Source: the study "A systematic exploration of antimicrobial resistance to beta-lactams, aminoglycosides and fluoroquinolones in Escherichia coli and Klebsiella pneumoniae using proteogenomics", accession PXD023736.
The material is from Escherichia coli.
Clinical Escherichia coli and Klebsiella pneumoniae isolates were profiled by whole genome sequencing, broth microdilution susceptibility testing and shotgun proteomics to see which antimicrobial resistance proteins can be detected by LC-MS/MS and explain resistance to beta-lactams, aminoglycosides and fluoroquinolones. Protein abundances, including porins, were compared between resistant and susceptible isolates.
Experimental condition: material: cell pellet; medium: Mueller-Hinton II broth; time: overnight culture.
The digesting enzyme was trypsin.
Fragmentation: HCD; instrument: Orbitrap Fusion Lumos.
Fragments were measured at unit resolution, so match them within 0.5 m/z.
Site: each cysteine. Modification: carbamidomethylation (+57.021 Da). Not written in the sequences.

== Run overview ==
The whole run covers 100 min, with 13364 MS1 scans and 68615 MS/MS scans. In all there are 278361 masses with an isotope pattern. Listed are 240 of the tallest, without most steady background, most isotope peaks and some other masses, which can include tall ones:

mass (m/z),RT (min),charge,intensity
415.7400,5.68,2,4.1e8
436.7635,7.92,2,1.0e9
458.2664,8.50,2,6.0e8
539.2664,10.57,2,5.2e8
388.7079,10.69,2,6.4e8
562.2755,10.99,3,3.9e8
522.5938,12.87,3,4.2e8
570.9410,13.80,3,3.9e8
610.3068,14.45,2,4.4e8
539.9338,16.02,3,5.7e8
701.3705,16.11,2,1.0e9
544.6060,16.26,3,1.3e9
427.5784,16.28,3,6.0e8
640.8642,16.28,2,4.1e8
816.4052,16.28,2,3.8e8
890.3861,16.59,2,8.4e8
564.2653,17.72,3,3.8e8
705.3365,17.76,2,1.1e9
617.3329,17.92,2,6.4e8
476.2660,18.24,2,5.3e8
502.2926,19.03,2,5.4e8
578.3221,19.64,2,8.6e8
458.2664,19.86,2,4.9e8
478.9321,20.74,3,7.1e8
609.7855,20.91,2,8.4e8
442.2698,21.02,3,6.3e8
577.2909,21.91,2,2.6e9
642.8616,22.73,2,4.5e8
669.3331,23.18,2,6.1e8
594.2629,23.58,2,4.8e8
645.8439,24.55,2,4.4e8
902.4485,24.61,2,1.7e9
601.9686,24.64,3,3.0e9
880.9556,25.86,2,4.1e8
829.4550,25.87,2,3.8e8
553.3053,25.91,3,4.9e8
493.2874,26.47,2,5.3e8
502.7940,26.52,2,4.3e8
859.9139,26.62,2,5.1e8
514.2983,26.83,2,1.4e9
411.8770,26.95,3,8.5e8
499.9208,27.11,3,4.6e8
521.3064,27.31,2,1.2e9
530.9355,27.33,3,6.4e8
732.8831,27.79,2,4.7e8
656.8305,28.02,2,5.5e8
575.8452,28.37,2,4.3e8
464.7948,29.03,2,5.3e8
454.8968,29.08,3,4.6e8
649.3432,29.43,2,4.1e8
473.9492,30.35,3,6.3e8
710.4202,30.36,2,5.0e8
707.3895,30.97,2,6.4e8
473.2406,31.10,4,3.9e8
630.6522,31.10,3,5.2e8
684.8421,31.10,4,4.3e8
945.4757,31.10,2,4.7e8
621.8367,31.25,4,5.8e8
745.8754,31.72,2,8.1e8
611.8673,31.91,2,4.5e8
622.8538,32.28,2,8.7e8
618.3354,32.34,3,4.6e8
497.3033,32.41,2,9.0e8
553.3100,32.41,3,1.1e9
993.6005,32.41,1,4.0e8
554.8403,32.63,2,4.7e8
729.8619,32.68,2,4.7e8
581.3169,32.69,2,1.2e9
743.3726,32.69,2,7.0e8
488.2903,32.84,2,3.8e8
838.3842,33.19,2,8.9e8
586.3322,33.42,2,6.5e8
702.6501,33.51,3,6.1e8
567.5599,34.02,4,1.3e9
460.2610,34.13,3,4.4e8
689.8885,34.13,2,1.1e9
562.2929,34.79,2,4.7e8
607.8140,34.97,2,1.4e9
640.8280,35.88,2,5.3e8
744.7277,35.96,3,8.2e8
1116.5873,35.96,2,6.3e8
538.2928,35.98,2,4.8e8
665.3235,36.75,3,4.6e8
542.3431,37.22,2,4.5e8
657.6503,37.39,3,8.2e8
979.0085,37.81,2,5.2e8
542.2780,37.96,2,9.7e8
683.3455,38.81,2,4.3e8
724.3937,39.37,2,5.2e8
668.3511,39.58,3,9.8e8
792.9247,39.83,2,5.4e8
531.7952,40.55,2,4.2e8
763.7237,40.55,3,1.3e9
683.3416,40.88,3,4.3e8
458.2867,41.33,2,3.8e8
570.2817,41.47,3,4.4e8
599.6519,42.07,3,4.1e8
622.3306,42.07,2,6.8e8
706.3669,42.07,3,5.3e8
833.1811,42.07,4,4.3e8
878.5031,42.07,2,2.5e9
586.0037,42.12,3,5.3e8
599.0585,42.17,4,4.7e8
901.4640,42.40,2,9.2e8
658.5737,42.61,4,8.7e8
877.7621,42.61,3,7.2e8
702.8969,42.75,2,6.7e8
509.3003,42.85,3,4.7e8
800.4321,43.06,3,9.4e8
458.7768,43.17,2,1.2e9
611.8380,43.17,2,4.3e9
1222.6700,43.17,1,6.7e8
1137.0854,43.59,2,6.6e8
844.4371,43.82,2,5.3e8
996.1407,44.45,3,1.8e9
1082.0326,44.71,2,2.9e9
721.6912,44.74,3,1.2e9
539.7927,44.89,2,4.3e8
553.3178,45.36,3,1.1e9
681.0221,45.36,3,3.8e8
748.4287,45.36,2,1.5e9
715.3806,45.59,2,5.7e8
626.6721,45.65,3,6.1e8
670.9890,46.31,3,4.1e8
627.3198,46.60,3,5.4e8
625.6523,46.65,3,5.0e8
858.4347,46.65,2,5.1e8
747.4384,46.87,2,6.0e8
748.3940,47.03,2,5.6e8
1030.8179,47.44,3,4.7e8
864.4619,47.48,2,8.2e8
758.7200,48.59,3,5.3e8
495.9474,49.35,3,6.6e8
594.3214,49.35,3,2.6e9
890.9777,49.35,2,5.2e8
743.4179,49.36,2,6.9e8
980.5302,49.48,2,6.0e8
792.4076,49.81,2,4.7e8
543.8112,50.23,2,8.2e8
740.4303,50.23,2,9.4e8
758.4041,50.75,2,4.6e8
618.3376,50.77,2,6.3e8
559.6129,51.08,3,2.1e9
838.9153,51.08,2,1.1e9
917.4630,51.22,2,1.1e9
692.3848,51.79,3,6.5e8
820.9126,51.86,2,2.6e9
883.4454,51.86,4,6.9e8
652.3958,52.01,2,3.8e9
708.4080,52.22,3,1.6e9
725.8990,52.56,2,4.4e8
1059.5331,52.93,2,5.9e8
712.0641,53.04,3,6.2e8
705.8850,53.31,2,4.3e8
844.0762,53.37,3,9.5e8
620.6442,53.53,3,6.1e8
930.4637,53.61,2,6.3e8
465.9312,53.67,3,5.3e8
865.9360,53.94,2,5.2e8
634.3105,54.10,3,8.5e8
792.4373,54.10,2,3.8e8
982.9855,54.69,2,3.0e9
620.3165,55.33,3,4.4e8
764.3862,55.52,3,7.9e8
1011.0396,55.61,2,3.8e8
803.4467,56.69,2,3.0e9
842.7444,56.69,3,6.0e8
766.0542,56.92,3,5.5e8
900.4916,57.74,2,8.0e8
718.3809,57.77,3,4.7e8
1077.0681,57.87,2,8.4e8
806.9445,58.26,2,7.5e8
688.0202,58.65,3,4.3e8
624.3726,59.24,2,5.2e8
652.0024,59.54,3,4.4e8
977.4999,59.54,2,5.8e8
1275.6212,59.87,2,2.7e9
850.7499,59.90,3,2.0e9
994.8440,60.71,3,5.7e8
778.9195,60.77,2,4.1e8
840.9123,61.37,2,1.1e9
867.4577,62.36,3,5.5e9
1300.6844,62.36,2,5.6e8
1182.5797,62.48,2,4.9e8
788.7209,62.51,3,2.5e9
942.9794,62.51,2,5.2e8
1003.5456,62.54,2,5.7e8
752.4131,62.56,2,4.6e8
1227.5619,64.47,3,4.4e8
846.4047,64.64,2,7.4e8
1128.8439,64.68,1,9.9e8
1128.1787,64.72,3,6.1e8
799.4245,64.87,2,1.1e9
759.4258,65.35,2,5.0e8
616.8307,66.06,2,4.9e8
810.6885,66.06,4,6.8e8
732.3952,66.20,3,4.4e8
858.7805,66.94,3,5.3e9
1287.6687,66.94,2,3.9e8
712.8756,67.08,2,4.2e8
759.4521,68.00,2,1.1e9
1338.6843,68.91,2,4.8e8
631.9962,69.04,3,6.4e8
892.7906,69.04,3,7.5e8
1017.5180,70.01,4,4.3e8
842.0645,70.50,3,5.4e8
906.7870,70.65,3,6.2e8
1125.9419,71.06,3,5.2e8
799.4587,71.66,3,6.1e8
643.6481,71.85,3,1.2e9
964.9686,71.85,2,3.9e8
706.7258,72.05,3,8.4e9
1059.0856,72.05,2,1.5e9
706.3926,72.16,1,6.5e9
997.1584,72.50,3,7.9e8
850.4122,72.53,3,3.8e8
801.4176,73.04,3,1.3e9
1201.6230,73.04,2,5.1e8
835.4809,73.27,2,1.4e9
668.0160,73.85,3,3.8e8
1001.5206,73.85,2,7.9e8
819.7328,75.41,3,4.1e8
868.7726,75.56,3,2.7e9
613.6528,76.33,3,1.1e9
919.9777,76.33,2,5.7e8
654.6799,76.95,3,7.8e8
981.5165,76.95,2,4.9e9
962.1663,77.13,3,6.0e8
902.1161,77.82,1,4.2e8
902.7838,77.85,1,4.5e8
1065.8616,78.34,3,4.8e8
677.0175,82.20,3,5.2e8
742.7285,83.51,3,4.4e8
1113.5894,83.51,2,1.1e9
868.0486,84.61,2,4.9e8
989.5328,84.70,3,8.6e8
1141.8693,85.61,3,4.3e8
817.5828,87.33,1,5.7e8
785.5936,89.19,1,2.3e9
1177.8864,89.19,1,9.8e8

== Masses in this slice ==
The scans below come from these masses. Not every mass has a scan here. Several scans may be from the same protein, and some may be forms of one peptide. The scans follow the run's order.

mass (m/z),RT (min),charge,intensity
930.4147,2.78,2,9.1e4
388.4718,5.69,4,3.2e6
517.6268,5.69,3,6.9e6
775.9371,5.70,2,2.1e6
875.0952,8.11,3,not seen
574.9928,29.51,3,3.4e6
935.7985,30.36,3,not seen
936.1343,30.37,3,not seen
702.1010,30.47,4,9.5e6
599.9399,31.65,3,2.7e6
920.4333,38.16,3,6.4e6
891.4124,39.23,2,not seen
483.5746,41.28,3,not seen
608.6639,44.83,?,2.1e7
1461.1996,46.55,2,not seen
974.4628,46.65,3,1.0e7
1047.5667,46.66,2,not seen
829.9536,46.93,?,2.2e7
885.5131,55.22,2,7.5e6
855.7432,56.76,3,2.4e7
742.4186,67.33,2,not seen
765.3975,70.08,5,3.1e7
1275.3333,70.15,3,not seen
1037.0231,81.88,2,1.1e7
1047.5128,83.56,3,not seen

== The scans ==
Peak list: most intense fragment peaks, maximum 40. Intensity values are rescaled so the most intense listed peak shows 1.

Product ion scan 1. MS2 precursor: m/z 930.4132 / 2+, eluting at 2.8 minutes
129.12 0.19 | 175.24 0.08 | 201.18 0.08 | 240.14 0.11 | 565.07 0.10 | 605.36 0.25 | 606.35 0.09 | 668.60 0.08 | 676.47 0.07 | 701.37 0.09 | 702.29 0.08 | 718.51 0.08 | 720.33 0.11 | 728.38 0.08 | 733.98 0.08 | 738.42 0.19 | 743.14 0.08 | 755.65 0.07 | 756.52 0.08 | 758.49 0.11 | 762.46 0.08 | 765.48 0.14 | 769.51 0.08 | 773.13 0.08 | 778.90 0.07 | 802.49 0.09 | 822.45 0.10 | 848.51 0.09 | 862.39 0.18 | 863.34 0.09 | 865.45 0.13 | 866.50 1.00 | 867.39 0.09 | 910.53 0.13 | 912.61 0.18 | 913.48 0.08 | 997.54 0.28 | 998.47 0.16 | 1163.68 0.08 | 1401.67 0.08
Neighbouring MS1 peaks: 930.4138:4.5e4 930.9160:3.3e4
Putative peptide: AEEKPGRNDPCPCGSGK selected as M+1 (confidence 90%)
From: Uncharacterized protein YecA (yecA, P0AD05)
Assignments:
129.12  y1-18
201.18  b2
605.36  y6
606.35  y6 13C
676.47  b12^2
701.37  y13^2
756.52  b13^2 or y14-18^2
765.48  y7 or y14^2
862.39  y8
863.34  y8 13C
865.45  b8-17
997.54  b9
998.47  b9 13C
1401.67  y13

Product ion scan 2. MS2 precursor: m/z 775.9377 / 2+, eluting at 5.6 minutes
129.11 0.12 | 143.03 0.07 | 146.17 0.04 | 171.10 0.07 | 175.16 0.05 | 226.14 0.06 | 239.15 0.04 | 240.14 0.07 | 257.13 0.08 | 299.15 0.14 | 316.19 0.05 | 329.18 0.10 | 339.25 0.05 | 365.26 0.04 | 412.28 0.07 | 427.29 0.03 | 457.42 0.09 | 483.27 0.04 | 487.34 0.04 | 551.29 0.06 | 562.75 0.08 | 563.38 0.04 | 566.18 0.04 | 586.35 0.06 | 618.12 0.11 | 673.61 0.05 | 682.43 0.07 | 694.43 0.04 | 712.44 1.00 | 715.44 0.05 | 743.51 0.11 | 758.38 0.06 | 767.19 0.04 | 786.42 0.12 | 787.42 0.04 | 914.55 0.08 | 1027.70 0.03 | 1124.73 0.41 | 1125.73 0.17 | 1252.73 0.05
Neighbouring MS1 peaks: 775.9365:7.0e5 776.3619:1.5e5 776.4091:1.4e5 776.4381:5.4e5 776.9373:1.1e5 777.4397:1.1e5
Putative peptide: AVQQPIKAEEKPGR (confidence 99%)
From: Uncharacterized protein YecA (yecA, P0AD05)
Assignments:
143.03  a2
171.10  b2
175.16  y1
299.15  b3
329.18  y3
427.29  b4
457.42  y4
483.27  b9^2
562.75  y10^2
586.35  y5
618.12  y11-18^2
715.44  y6
786.42  y7
787.42  y7 13C
914.55  y8
1027.70  y9
1124.73  y10
1125.73  y10 13C
1252.73  y11

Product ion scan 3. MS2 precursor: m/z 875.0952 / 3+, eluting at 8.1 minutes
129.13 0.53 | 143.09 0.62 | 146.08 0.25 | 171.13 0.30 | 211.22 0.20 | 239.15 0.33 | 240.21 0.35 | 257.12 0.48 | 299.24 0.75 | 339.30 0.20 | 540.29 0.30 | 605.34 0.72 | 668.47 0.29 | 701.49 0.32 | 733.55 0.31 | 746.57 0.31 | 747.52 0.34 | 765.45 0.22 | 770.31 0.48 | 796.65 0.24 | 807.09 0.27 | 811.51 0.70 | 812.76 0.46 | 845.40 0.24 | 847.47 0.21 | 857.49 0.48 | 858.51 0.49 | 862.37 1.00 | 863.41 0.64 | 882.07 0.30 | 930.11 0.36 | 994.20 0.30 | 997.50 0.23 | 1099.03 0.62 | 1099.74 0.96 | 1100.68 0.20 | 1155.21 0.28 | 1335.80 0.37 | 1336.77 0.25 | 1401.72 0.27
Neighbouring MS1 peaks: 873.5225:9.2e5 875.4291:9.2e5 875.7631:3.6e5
Against scan 2, the neutral mass is about 1072.40 Da heavier. The peaks in common include that scan's b2 and b3. Shifted by that mass, divided by the ion's charge: that scan's y3 to 1401.72 (y13 here), y10^2 to 1099.03 (y20^2 here).
Putative peptide: AVQQPIKAEEKPGRNDPCPCGSGK (confidence 90%)
From: Uncharacterized protein YecA (yecA, P0AD05)
Assignments:
129.13  y1-18
143.09  a2
146.08  y3^2
171.13  b2
299.24  b3
605.34  y6
701.49  y13^2
747.52  b7-18
845.40  y8-17
862.37  y8
863.41  y8 13C
930.11  y17^2 or b17^2
994.20  y18^2
1099.03  y20^2
1401.72  y13

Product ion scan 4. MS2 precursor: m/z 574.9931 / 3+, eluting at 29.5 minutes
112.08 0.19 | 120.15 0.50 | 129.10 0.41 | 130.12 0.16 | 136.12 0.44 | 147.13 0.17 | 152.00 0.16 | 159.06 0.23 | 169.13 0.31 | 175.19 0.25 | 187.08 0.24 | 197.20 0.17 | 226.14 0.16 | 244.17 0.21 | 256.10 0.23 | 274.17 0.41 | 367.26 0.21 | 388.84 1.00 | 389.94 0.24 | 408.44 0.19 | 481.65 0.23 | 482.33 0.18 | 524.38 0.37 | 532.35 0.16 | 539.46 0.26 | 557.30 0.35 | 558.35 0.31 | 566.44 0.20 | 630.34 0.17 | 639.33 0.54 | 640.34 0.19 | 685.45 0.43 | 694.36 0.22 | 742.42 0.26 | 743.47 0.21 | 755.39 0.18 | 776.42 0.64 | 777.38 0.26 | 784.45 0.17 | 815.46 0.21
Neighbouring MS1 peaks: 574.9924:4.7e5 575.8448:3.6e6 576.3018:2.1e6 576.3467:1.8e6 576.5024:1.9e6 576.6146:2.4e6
Putative peptide: none found

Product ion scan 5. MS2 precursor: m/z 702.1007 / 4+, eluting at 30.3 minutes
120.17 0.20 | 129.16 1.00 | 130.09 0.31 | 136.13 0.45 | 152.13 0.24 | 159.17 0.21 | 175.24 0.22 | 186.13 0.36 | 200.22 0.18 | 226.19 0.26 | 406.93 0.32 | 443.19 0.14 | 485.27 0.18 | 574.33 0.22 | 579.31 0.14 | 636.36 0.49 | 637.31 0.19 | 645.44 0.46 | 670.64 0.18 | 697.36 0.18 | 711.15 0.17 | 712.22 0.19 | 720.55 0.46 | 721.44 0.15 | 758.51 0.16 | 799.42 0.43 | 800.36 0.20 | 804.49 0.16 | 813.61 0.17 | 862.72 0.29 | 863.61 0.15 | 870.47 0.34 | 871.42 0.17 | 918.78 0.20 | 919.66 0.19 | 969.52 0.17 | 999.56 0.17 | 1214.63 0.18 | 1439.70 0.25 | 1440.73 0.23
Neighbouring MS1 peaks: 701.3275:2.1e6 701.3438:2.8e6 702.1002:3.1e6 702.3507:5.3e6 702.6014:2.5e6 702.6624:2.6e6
Putative peptide: AKKPDNWEIVGKPQSQEAYGCMLR (confidence 90%)
From: Glutamate/aspartate import solute-binding protein (gltI, P37902)
Assignments:
136.13  immonium Y
159.17  immonium W
175.24  y1
200.22  b2
485.27  b8^2
579.31  y4
636.36  y5
637.31  y5 13C
720.55  y12^2
799.42  y6
800.36  y6 13C
862.72  y15^2
870.47  y7
871.42  y7 13C
918.78  y16^2
969.52  b8
999.56  y8
1214.63  y10
1439.70  y12
1440.73  y12 13C

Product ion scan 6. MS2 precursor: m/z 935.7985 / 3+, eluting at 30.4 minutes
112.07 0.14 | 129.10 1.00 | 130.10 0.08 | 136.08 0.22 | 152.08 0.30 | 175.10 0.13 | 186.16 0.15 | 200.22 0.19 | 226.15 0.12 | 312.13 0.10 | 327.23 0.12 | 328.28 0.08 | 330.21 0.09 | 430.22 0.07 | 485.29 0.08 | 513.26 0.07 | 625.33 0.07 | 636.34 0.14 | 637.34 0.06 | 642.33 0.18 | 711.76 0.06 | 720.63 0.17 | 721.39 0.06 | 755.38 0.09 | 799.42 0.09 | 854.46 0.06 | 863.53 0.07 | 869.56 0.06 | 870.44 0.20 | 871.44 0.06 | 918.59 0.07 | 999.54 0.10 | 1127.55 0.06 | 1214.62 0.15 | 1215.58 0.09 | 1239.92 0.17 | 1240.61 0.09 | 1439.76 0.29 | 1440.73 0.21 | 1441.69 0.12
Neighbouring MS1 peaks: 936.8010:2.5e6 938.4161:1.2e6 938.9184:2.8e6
Same neutral mass as scan 5, in a different charge state and at about the same time. Recurring here: scan 5's y1, y5, y6, y7, y8, y10, y12 and y12^2.
Putative peptide: AKKPDNWEIVGKPQSQEAYGCMLR (confidence 99%)
From: Glutamate/aspartate import solute-binding protein (gltI, P37902)
Assignments:
136.08  immonium Y
175.10  y1
200.22  b2
485.29  b8^2
636.34  y5
720.63  y12^2
799.42  y6
869.56  y22^3
870.44  y7
871.44  y7 13C
999.54  y8
1127.55  y9
1214.62  y10
1215.58  y10 13C
1239.92  y21^2
1439.76  y12
1440.73  y12 13C

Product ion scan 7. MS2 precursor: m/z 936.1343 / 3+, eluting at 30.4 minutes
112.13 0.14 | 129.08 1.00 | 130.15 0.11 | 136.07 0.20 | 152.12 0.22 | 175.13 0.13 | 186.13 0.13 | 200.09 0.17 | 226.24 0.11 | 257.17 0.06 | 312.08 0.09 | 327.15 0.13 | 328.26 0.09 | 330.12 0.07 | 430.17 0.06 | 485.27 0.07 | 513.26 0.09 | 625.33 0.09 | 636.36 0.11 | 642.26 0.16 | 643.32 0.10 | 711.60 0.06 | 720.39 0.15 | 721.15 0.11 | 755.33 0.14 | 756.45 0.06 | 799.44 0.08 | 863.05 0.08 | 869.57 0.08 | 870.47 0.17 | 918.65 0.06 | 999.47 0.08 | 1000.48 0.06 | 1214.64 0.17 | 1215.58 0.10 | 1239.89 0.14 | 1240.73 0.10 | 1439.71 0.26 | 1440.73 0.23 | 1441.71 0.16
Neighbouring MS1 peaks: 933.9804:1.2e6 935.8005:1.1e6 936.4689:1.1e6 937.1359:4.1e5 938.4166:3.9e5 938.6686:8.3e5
Putative peptide: AKKPDNWEIVGKPQSQEAYGCMLR selected as M+1 (confidence 90%)
From: Glutamate/aspartate import solute-binding protein (gltI, P37902)
Assignments:
136.07  immonium Y
175.13  y1
200.09  b2
485.27  b8^2
636.36  y5
711.60  y12-18^2
720.39  y12^2
799.44  y6
869.57  y22^3
870.47  y7
999.47  y8
1000.48  y8 13C
1214.64  y10
1215.58  y10 13C
1239.89  y21^2
1439.71  y12
1440.73  y12 13C

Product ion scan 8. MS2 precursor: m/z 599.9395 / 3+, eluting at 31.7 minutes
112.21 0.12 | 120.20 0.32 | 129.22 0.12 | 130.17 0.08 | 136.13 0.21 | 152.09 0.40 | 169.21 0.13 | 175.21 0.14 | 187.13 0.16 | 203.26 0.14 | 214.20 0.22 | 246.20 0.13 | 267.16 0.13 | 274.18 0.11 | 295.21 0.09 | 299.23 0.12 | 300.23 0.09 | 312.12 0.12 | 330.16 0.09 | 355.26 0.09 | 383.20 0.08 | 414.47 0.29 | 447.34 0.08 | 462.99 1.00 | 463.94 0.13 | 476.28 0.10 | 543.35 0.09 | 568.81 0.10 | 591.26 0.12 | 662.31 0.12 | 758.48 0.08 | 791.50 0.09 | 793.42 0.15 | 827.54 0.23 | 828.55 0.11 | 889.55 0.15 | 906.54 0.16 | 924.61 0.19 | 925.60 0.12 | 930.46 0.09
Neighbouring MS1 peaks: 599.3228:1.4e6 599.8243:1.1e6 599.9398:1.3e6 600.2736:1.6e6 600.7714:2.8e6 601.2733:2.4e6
Putative peptide: FM(ox)NLAFQHMADTAER (confidence 99%)
From: Uncharacterized protein YecA (yecA, P0AD05)
Assignments:
120.20  immonium F
175.21  y1
267.16  a2
295.21  b2
476.28  y4
568.81  b9^2
591.26  y5
662.31  y6
793.42  y7
930.46  y8

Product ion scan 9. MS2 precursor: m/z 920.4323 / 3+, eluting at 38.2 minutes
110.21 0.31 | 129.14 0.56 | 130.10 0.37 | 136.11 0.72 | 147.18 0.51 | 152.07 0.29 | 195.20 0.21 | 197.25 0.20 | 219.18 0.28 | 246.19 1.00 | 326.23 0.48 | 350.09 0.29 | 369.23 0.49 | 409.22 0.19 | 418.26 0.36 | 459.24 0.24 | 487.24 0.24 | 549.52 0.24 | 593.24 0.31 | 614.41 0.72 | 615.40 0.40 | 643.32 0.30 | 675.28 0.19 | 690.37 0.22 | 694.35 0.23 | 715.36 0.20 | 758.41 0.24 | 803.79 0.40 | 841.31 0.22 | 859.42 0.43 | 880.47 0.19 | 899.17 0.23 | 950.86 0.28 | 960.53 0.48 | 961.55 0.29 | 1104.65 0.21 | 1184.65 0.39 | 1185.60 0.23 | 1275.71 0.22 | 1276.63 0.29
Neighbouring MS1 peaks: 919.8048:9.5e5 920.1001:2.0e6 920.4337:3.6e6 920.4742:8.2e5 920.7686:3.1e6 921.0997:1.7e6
Putative peptide: M(ox)AMHGVDTPIDYLNSHGTSTPVGDVK selected as M+1 (confidence 50%) or M(ox)AMHGVDTPIDYLN(deam)SHGTSTPVGDVK (confidence 15%) or MAM(ox)HGVDTPIDYLN(deam)SHGTSTPVGDVK (confidence 5%)
From: 3-oxoacyl-[acyl-carrier-protein] synthase 1 (fabB, P0A953), if the peptide is right
Assignments, assuming the first:
110.21  immonium H
129.14  y1-18
136.11  immonium Y
147.18  y1
219.18  b2
246.19  y2
350.09  b3
418.26  y4
459.24  a4
487.24  b4
549.52  y11^2
593.24  b11^2 or y12^2
614.41  y6
643.32  b6
715.36  y7
758.41  b7 or y22^3
803.79  y23^3
841.31  b8-18
859.42  b8
950.86  y18^2
960.53  y10
961.55  y10 13C
1184.65  y12
1185.60  y12 13C

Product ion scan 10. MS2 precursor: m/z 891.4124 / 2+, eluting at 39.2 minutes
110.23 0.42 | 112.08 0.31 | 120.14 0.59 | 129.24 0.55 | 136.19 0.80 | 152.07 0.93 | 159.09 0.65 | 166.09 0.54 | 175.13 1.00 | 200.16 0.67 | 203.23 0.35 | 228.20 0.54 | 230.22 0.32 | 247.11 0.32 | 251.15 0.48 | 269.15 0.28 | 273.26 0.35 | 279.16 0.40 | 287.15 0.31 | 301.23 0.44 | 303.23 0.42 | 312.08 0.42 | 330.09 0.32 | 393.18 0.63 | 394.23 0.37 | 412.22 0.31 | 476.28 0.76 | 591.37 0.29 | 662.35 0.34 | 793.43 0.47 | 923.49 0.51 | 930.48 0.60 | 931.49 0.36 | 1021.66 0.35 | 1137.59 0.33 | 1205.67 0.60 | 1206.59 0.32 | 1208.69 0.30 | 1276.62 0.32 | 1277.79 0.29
Compared with scan 8, the neutral mass is about 15.99 Da lighter. The peaks in common include scan 8's y1, y4, y5, y6, y7 and y8. Shifted by that mass: that scan's b2 to 279.16.
Putative peptide: FMNLAFQHMADTAER (confidence 99%)
From: Uncharacterized protein YecA (yecA, P0AD05)
Assignments:
110.23  immonium H
175.13  y1
251.15  a2
279.16  b2
393.18  b3
476.28  y4
591.37  y5
662.35  y6
793.43  y7
930.48  y8
931.49  y8 13C
1205.67  y10
1206.59  y10 13C
1276.62  y11
1277.79  y11 13C

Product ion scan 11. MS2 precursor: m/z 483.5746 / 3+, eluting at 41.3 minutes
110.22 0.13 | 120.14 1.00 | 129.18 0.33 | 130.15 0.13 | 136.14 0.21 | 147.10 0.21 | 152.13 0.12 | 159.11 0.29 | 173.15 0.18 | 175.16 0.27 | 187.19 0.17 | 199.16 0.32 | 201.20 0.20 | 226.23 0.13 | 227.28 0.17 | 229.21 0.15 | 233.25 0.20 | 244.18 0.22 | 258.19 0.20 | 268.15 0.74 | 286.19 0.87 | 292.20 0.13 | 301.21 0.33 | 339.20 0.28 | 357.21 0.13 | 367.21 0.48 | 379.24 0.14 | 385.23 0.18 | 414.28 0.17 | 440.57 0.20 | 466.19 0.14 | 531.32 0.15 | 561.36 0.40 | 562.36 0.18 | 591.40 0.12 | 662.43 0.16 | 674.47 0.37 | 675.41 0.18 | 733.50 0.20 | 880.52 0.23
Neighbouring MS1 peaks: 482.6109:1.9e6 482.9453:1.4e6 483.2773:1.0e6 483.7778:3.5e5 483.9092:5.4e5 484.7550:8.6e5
Putative peptide: SSWMSHAALVFGR (confidence 90%)
From: tRNA (cytidine/uridine-2'-O-)-methyltransferase TrmJ (lasT, Q8XB00)
Assignments:
110.22  immonium H
120.14  immonium F
147.10  a2
159.11  immonium W
175.16  y1 or b2
367.21  y7^2
379.24  y3
385.23  b7-18^2
561.36  b5-18
562.36  b5-18 13C
591.40  y5
662.43  y6
733.50  y7

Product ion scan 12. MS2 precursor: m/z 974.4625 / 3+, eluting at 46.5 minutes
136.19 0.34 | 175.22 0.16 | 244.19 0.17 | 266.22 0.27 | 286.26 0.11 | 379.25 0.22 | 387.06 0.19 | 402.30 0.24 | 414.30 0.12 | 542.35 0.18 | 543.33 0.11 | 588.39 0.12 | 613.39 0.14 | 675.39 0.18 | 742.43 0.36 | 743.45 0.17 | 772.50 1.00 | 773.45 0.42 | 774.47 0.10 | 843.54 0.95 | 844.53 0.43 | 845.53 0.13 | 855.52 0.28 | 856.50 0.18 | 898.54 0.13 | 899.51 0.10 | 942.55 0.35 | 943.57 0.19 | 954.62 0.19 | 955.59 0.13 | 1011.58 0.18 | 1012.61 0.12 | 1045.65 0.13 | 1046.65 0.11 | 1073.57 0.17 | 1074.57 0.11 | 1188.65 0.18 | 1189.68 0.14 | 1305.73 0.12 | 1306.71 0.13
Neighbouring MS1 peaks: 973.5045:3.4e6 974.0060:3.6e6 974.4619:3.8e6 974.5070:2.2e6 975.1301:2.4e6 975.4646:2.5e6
Putative peptide: GAHIYAEIVGYGATSDGADMVAPSGEGAVR (confidence 99%)
From: 3-oxoacyl-[acyl-carrier-protein] synthase 1 (fabB, P0A953)
Assignments:
136.19  immonium Y
175.22  y1
266.22  b3
379.25  b4
387.06  y8^2
402.30  y4
542.35  b5
588.39  y6
613.39  b6
675.39  y7
742.43  b7
743.45  b7 13C
772.50  y8
773.45  y8 13C
843.54  y9
844.53  y9 13C
855.52  b8
856.50  b8 13C
942.55  y10
943.57  y10 13C
954.62  b9
955.59  b9 13C
1011.58  b10
1012.61  b10 13C
1073.57  y11
1074.57  y11 13C
1188.65  y12
1189.68  y12 13C

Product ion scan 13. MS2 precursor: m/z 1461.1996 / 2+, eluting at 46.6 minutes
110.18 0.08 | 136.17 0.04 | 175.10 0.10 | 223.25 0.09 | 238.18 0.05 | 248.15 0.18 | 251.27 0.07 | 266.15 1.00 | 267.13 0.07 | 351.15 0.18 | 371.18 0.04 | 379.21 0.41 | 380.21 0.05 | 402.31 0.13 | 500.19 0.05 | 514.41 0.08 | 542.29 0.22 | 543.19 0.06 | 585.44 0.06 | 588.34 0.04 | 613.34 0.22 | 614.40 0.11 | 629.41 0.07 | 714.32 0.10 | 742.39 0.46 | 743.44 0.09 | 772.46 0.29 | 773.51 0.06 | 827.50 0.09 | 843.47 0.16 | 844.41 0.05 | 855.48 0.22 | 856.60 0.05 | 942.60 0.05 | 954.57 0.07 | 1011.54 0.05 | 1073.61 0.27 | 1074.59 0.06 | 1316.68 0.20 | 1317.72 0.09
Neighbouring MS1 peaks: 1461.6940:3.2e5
Same neutral mass as scan 12, in a different charge state and at about the same time. Shared peaks include scan 12's b10, y1, y4, y6, y8, y9, y10 and y11.
Putative peptide: GAHIYAEIVGYGATSDGADMVAPSGEGAVR (confidence 90%)
From: 3-oxoacyl-[acyl-carrier-protein] synthase 1 (fabB, P0A953)
Assignments:
110.18  immonium H
136.17  immonium Y
175.10  y1
238.18  a3
248.15  b3-18
266.15  b3
351.15  a4
379.21  b4
380.21  b4 13C
402.31  y4
514.41  a5
542.29  b5
543.19  b5 13C
585.44  a6
588.34  y6
613.34  b6
614.40  b6 13C
714.32  a7
742.39  b7
743.44  b7 13C
772.46  y8
773.51  y8 13C
827.50  a8
843.47  y9
844.41  y9 13C
855.48  b8
856.60  b8 13C
942.60  y10
954.57  b9
1011.54  b10
1073.61  y11
1074.59  y11 13C
1316.68  y14
1317.72  y14 13C

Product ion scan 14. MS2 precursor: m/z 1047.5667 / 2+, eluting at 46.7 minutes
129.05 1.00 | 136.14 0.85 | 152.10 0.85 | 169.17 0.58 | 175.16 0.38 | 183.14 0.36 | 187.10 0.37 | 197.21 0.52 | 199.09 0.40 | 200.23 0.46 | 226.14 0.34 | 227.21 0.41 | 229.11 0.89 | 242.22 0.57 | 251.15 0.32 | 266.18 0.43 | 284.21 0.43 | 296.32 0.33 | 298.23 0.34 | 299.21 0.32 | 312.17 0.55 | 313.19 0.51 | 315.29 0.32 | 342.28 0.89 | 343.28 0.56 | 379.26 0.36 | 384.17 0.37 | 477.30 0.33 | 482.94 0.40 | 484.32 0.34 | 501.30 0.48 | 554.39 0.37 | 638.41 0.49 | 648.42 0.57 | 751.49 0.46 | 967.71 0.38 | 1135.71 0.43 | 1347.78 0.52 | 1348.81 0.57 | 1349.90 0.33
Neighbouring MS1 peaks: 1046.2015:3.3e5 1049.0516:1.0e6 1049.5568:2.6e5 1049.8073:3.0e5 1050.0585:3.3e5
Putative peptide: IDAQGGSGIQTVTDLHQLLK (confidence 90%)
From: Fructose-6-phosphate aldolase 1 (fsaA, P58423)
Assignments:
129.05  y1-18
229.11  b2
242.22  y2-18
501.30  y4
638.41  y5
648.42  y11^2
751.49  y6
967.71  y8

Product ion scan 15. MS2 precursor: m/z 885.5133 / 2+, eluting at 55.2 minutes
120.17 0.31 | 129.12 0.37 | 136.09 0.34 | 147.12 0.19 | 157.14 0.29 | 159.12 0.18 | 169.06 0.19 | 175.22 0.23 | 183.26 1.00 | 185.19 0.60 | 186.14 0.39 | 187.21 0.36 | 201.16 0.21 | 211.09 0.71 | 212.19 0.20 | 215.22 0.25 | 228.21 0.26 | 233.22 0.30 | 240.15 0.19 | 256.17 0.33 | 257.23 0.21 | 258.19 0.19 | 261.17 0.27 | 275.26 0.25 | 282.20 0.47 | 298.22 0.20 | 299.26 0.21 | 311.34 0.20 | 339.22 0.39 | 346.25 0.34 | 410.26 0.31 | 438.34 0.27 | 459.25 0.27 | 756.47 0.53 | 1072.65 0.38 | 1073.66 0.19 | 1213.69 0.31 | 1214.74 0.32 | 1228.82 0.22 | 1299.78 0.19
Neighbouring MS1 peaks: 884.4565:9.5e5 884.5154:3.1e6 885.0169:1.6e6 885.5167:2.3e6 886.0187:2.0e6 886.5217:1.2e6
Putative peptide: IFPLAGVTTNPSIIAAGK (confidence 99%)
From: Fructose-6-phosphate aldolase 1 (fsaA, P58423)
Assignments:
120.17  immonium F
129.12  y1-18
147.12  y1
233.22  a2
261.17  b2
275.26  y3
346.25  y4
459.25  y5
756.47  y8
1072.65  y11
1073.66  y11 13C
1228.82  y13
1299.78  y14

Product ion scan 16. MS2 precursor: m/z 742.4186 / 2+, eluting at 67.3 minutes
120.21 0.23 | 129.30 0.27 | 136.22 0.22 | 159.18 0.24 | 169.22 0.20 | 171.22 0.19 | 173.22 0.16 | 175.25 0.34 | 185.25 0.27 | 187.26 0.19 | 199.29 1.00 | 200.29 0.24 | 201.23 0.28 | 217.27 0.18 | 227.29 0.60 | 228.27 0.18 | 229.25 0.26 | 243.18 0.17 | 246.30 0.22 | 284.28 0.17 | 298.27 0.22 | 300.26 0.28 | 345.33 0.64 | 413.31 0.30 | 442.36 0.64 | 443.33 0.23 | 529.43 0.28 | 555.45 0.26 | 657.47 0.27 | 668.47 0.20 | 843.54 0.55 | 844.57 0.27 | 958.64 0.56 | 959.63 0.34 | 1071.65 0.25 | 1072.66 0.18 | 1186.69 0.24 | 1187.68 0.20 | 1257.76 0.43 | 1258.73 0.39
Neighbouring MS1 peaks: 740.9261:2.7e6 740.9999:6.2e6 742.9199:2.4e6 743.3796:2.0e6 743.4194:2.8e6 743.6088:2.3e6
Putative peptide: LLADIDWQALVAR (confidence 99%)
From: Murein tetrapeptide carboxypeptidase (ldcA, Q8XDJ8)
Assignments:
159.18  immonium W
175.25  y1
199.29  a2
227.29  b2
229.25  y2-17
246.30  y2
298.27  b3
345.33  y3
413.31  b4
529.43  y5
657.47  y6
843.54  y7
844.57  y7 13C
958.64  y8
959.63  y8 13C
1071.65  y9
1072.66  y9 13C
1186.69  y10
1187.68  y10 13C
1257.76  y11
1258.73  y11 13C

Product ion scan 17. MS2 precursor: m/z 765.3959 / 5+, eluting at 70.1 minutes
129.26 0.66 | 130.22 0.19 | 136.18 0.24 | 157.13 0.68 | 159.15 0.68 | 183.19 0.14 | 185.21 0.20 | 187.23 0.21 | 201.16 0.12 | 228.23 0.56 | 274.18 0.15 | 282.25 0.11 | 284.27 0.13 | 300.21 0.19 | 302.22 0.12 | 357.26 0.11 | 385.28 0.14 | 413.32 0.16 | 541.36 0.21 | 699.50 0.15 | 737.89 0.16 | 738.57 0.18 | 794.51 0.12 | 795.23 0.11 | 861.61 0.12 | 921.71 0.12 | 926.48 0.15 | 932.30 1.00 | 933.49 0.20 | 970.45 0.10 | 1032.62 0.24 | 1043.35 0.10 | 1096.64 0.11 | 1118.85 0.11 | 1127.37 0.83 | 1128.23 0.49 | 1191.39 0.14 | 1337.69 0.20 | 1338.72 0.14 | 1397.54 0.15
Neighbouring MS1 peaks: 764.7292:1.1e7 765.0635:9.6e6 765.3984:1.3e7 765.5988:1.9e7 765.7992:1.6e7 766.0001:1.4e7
Putative peptide: GVALSDWSTLPDSLKPALEAIALHGTEENFERVEK (confidence 90%)
From: Uncharacterized protein YecA (yecA, P0AD05)
Assignments:
129.26  a2 or y1-18
157.13  b2
159.15  immonium W
228.23  b3
357.26  y3-18
737.89  y12^2
794.51  y13^2 or y21^3
921.71  y7
926.48  b18^2
932.30  y25^3
1032.62  y8-18 or y28^3
1043.35  y18^2
1118.85  b22^2
1127.37  y20^2
1191.39  y21^2
1337.69  y11
1338.72  y11 13C
1397.54  y25^2

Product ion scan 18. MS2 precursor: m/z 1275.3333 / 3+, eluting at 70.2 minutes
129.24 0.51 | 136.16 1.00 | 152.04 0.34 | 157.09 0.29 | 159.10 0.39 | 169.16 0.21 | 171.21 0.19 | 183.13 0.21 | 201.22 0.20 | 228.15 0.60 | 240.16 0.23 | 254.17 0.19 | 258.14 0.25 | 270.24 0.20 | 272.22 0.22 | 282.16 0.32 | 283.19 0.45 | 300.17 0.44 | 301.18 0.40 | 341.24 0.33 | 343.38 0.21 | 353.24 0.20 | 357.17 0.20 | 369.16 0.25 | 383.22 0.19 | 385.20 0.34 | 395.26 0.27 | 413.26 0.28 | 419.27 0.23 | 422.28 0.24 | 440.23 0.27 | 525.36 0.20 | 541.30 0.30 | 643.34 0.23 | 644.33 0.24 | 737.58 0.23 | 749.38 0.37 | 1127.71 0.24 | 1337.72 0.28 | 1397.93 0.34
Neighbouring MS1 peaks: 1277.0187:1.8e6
Putative peptide: GVALSDWSTLPDSLKPALEAIALHGTEENFERVEK selected as M+1 (confidence 60%)
From: Uncharacterized protein YecA (yecA, P0AD05), if the peptide is right
Assignments:
129.24  a2 or y1-18
157.09  b2
159.10  immonium W
171.21  b4^2
228.15  b3
258.14  y2-18
272.22  b6^2
341.24  b4
357.17  y3-18
525.36  b6-18
643.34  y5-17
1337.72  y11

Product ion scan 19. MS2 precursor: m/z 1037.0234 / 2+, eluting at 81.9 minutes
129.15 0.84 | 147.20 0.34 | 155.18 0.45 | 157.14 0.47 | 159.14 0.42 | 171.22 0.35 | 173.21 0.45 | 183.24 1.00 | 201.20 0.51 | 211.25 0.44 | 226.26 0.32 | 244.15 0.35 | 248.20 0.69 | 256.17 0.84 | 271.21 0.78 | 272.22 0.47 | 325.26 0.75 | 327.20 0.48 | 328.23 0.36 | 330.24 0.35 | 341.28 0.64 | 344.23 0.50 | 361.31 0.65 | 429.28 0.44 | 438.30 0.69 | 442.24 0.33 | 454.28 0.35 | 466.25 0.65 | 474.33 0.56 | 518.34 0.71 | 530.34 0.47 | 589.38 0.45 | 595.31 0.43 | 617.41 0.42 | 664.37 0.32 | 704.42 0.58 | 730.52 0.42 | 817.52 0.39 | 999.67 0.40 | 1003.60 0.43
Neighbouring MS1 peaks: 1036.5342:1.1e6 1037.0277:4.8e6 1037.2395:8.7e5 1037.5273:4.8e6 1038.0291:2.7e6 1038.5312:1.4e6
Putative peptide: TGPLNESELEWLDDILTK (confidence 99%)
From: Uncharacterized protein YecA (yecA, P0AD05)
Assignments:
129.15  y1-18
147.20  y1
248.20  y2
256.17  b3
361.31  y3
466.25  b5-17
474.33  y4
589.38  y5
595.31  b6-17
704.42  y6
817.52  y7
1003.60  y8

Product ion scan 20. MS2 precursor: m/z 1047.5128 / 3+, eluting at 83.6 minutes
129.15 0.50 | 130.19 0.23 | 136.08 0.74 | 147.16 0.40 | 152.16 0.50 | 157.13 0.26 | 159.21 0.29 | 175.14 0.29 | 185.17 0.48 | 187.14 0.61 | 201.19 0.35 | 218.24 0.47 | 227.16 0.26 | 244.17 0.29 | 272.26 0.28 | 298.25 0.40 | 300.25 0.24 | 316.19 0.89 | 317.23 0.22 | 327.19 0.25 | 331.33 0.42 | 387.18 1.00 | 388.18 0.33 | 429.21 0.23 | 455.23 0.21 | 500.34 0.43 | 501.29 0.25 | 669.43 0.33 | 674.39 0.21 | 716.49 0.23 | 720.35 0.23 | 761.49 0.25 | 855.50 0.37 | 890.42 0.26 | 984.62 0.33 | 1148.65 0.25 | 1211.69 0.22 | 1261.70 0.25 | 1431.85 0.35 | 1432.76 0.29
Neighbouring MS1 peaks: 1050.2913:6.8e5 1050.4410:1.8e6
Putative peptide: AIILGSFSGSTPNDYDAGYNLESVYAFLR (confidence 90%)
From: Murein tetrapeptide carboxypeptidase (ldcA, Q8XDJ8)
Assignments:
136.08  immonium Y
157.13  a2 or y1-18
175.14  y1
185.17  b2
218.24  y3^2
298.25  b3
669.43  y5
674.39  a7
716.49  y12^2
761.49  a8
855.50  y7
984.62  y8
1211.69  y10
1431.85  y12
1432.76  y12 13C

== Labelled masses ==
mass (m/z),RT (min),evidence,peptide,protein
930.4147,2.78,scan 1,AEEKPGRNDPCPCGSGK selected as M+1,yecA
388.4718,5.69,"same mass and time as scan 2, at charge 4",AVQQPIKAEEKPGR,yecA
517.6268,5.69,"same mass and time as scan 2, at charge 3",AVQQPIKAEEKPGR,yecA
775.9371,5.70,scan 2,AVQQPIKAEEKPGR,yecA
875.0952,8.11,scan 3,AVQQPIKAEEKPGRNDPCPCGSGK,yecA
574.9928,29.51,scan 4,no label,-
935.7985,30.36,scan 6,AKKPDNWEIVGKPQSQEAYGCMLR,gltI
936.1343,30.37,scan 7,AKKPDNWEIVGKPQSQEAYGCMLR selected as M+1,gltI
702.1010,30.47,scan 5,AKKPDNWEIVGKPQSQEAYGCMLR,gltI
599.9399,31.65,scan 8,FM(ox)NLAFQHMADTAER,yecA
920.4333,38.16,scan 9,M(ox)AMHGVDTPIDYLNSHGTSTPVGDVK selected as M+1 (uncertain),"fabB, if the peptide is right"
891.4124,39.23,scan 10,FMNLAFQHMADTAER,yecA
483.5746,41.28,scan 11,SSWMSHAALVFGR,lasT
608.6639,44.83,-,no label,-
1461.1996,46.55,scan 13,GAHIYAEIVGYGATSDGADMVAPSGEGAVR,fabB
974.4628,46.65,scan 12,GAHIYAEIVGYGATSDGADMVAPSGEGAVR,fabB
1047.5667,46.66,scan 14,IDAQGGSGIQTVTDLHQLLK,fsaA
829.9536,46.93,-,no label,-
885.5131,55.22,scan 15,IFPLAGVTTNPSIIAAGK,fsaA
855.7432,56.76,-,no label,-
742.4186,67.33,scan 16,LLADIDWQALVAR,ldcA
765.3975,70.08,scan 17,GVALSDWSTLPDSLKPALEAIALHGTEENFERVEK,yecA
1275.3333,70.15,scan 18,GVALSDWSTLPDSLKPALEAIALHGTEENFERVEK selected as M+1 (uncertain),"yecA, if the peptide is right"
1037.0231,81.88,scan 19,TGPLNESELEWLDDILTK,yecA
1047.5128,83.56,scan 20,AIILGSFSGSTPNDYDAGYNLESVYAFLR,ldcA

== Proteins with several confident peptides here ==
- Scans 1, 2, 3, 8, 10, 17 and 19: 6 peptides of Uncharacterized protein YecA (yecA, P0AD05). These scans cover residues 3-20, 75-89, 124-158 and 190-213 of its 221 residues. Scan 18 may belong here too.
- Scans 14 and 15: 2 peptides of Fructose-6-phosphate aldolase 1 (fsaA, P58423). These scans cover residues 19-36 and 135-154 of its 220 residues.
- Scans 16 and 20: 2 peptides of Murein tetrapeptide carboxypeptidase (ldcA, Q8XDJ8). These scans cover residues 82-94 and 227-255 of its 304 residues.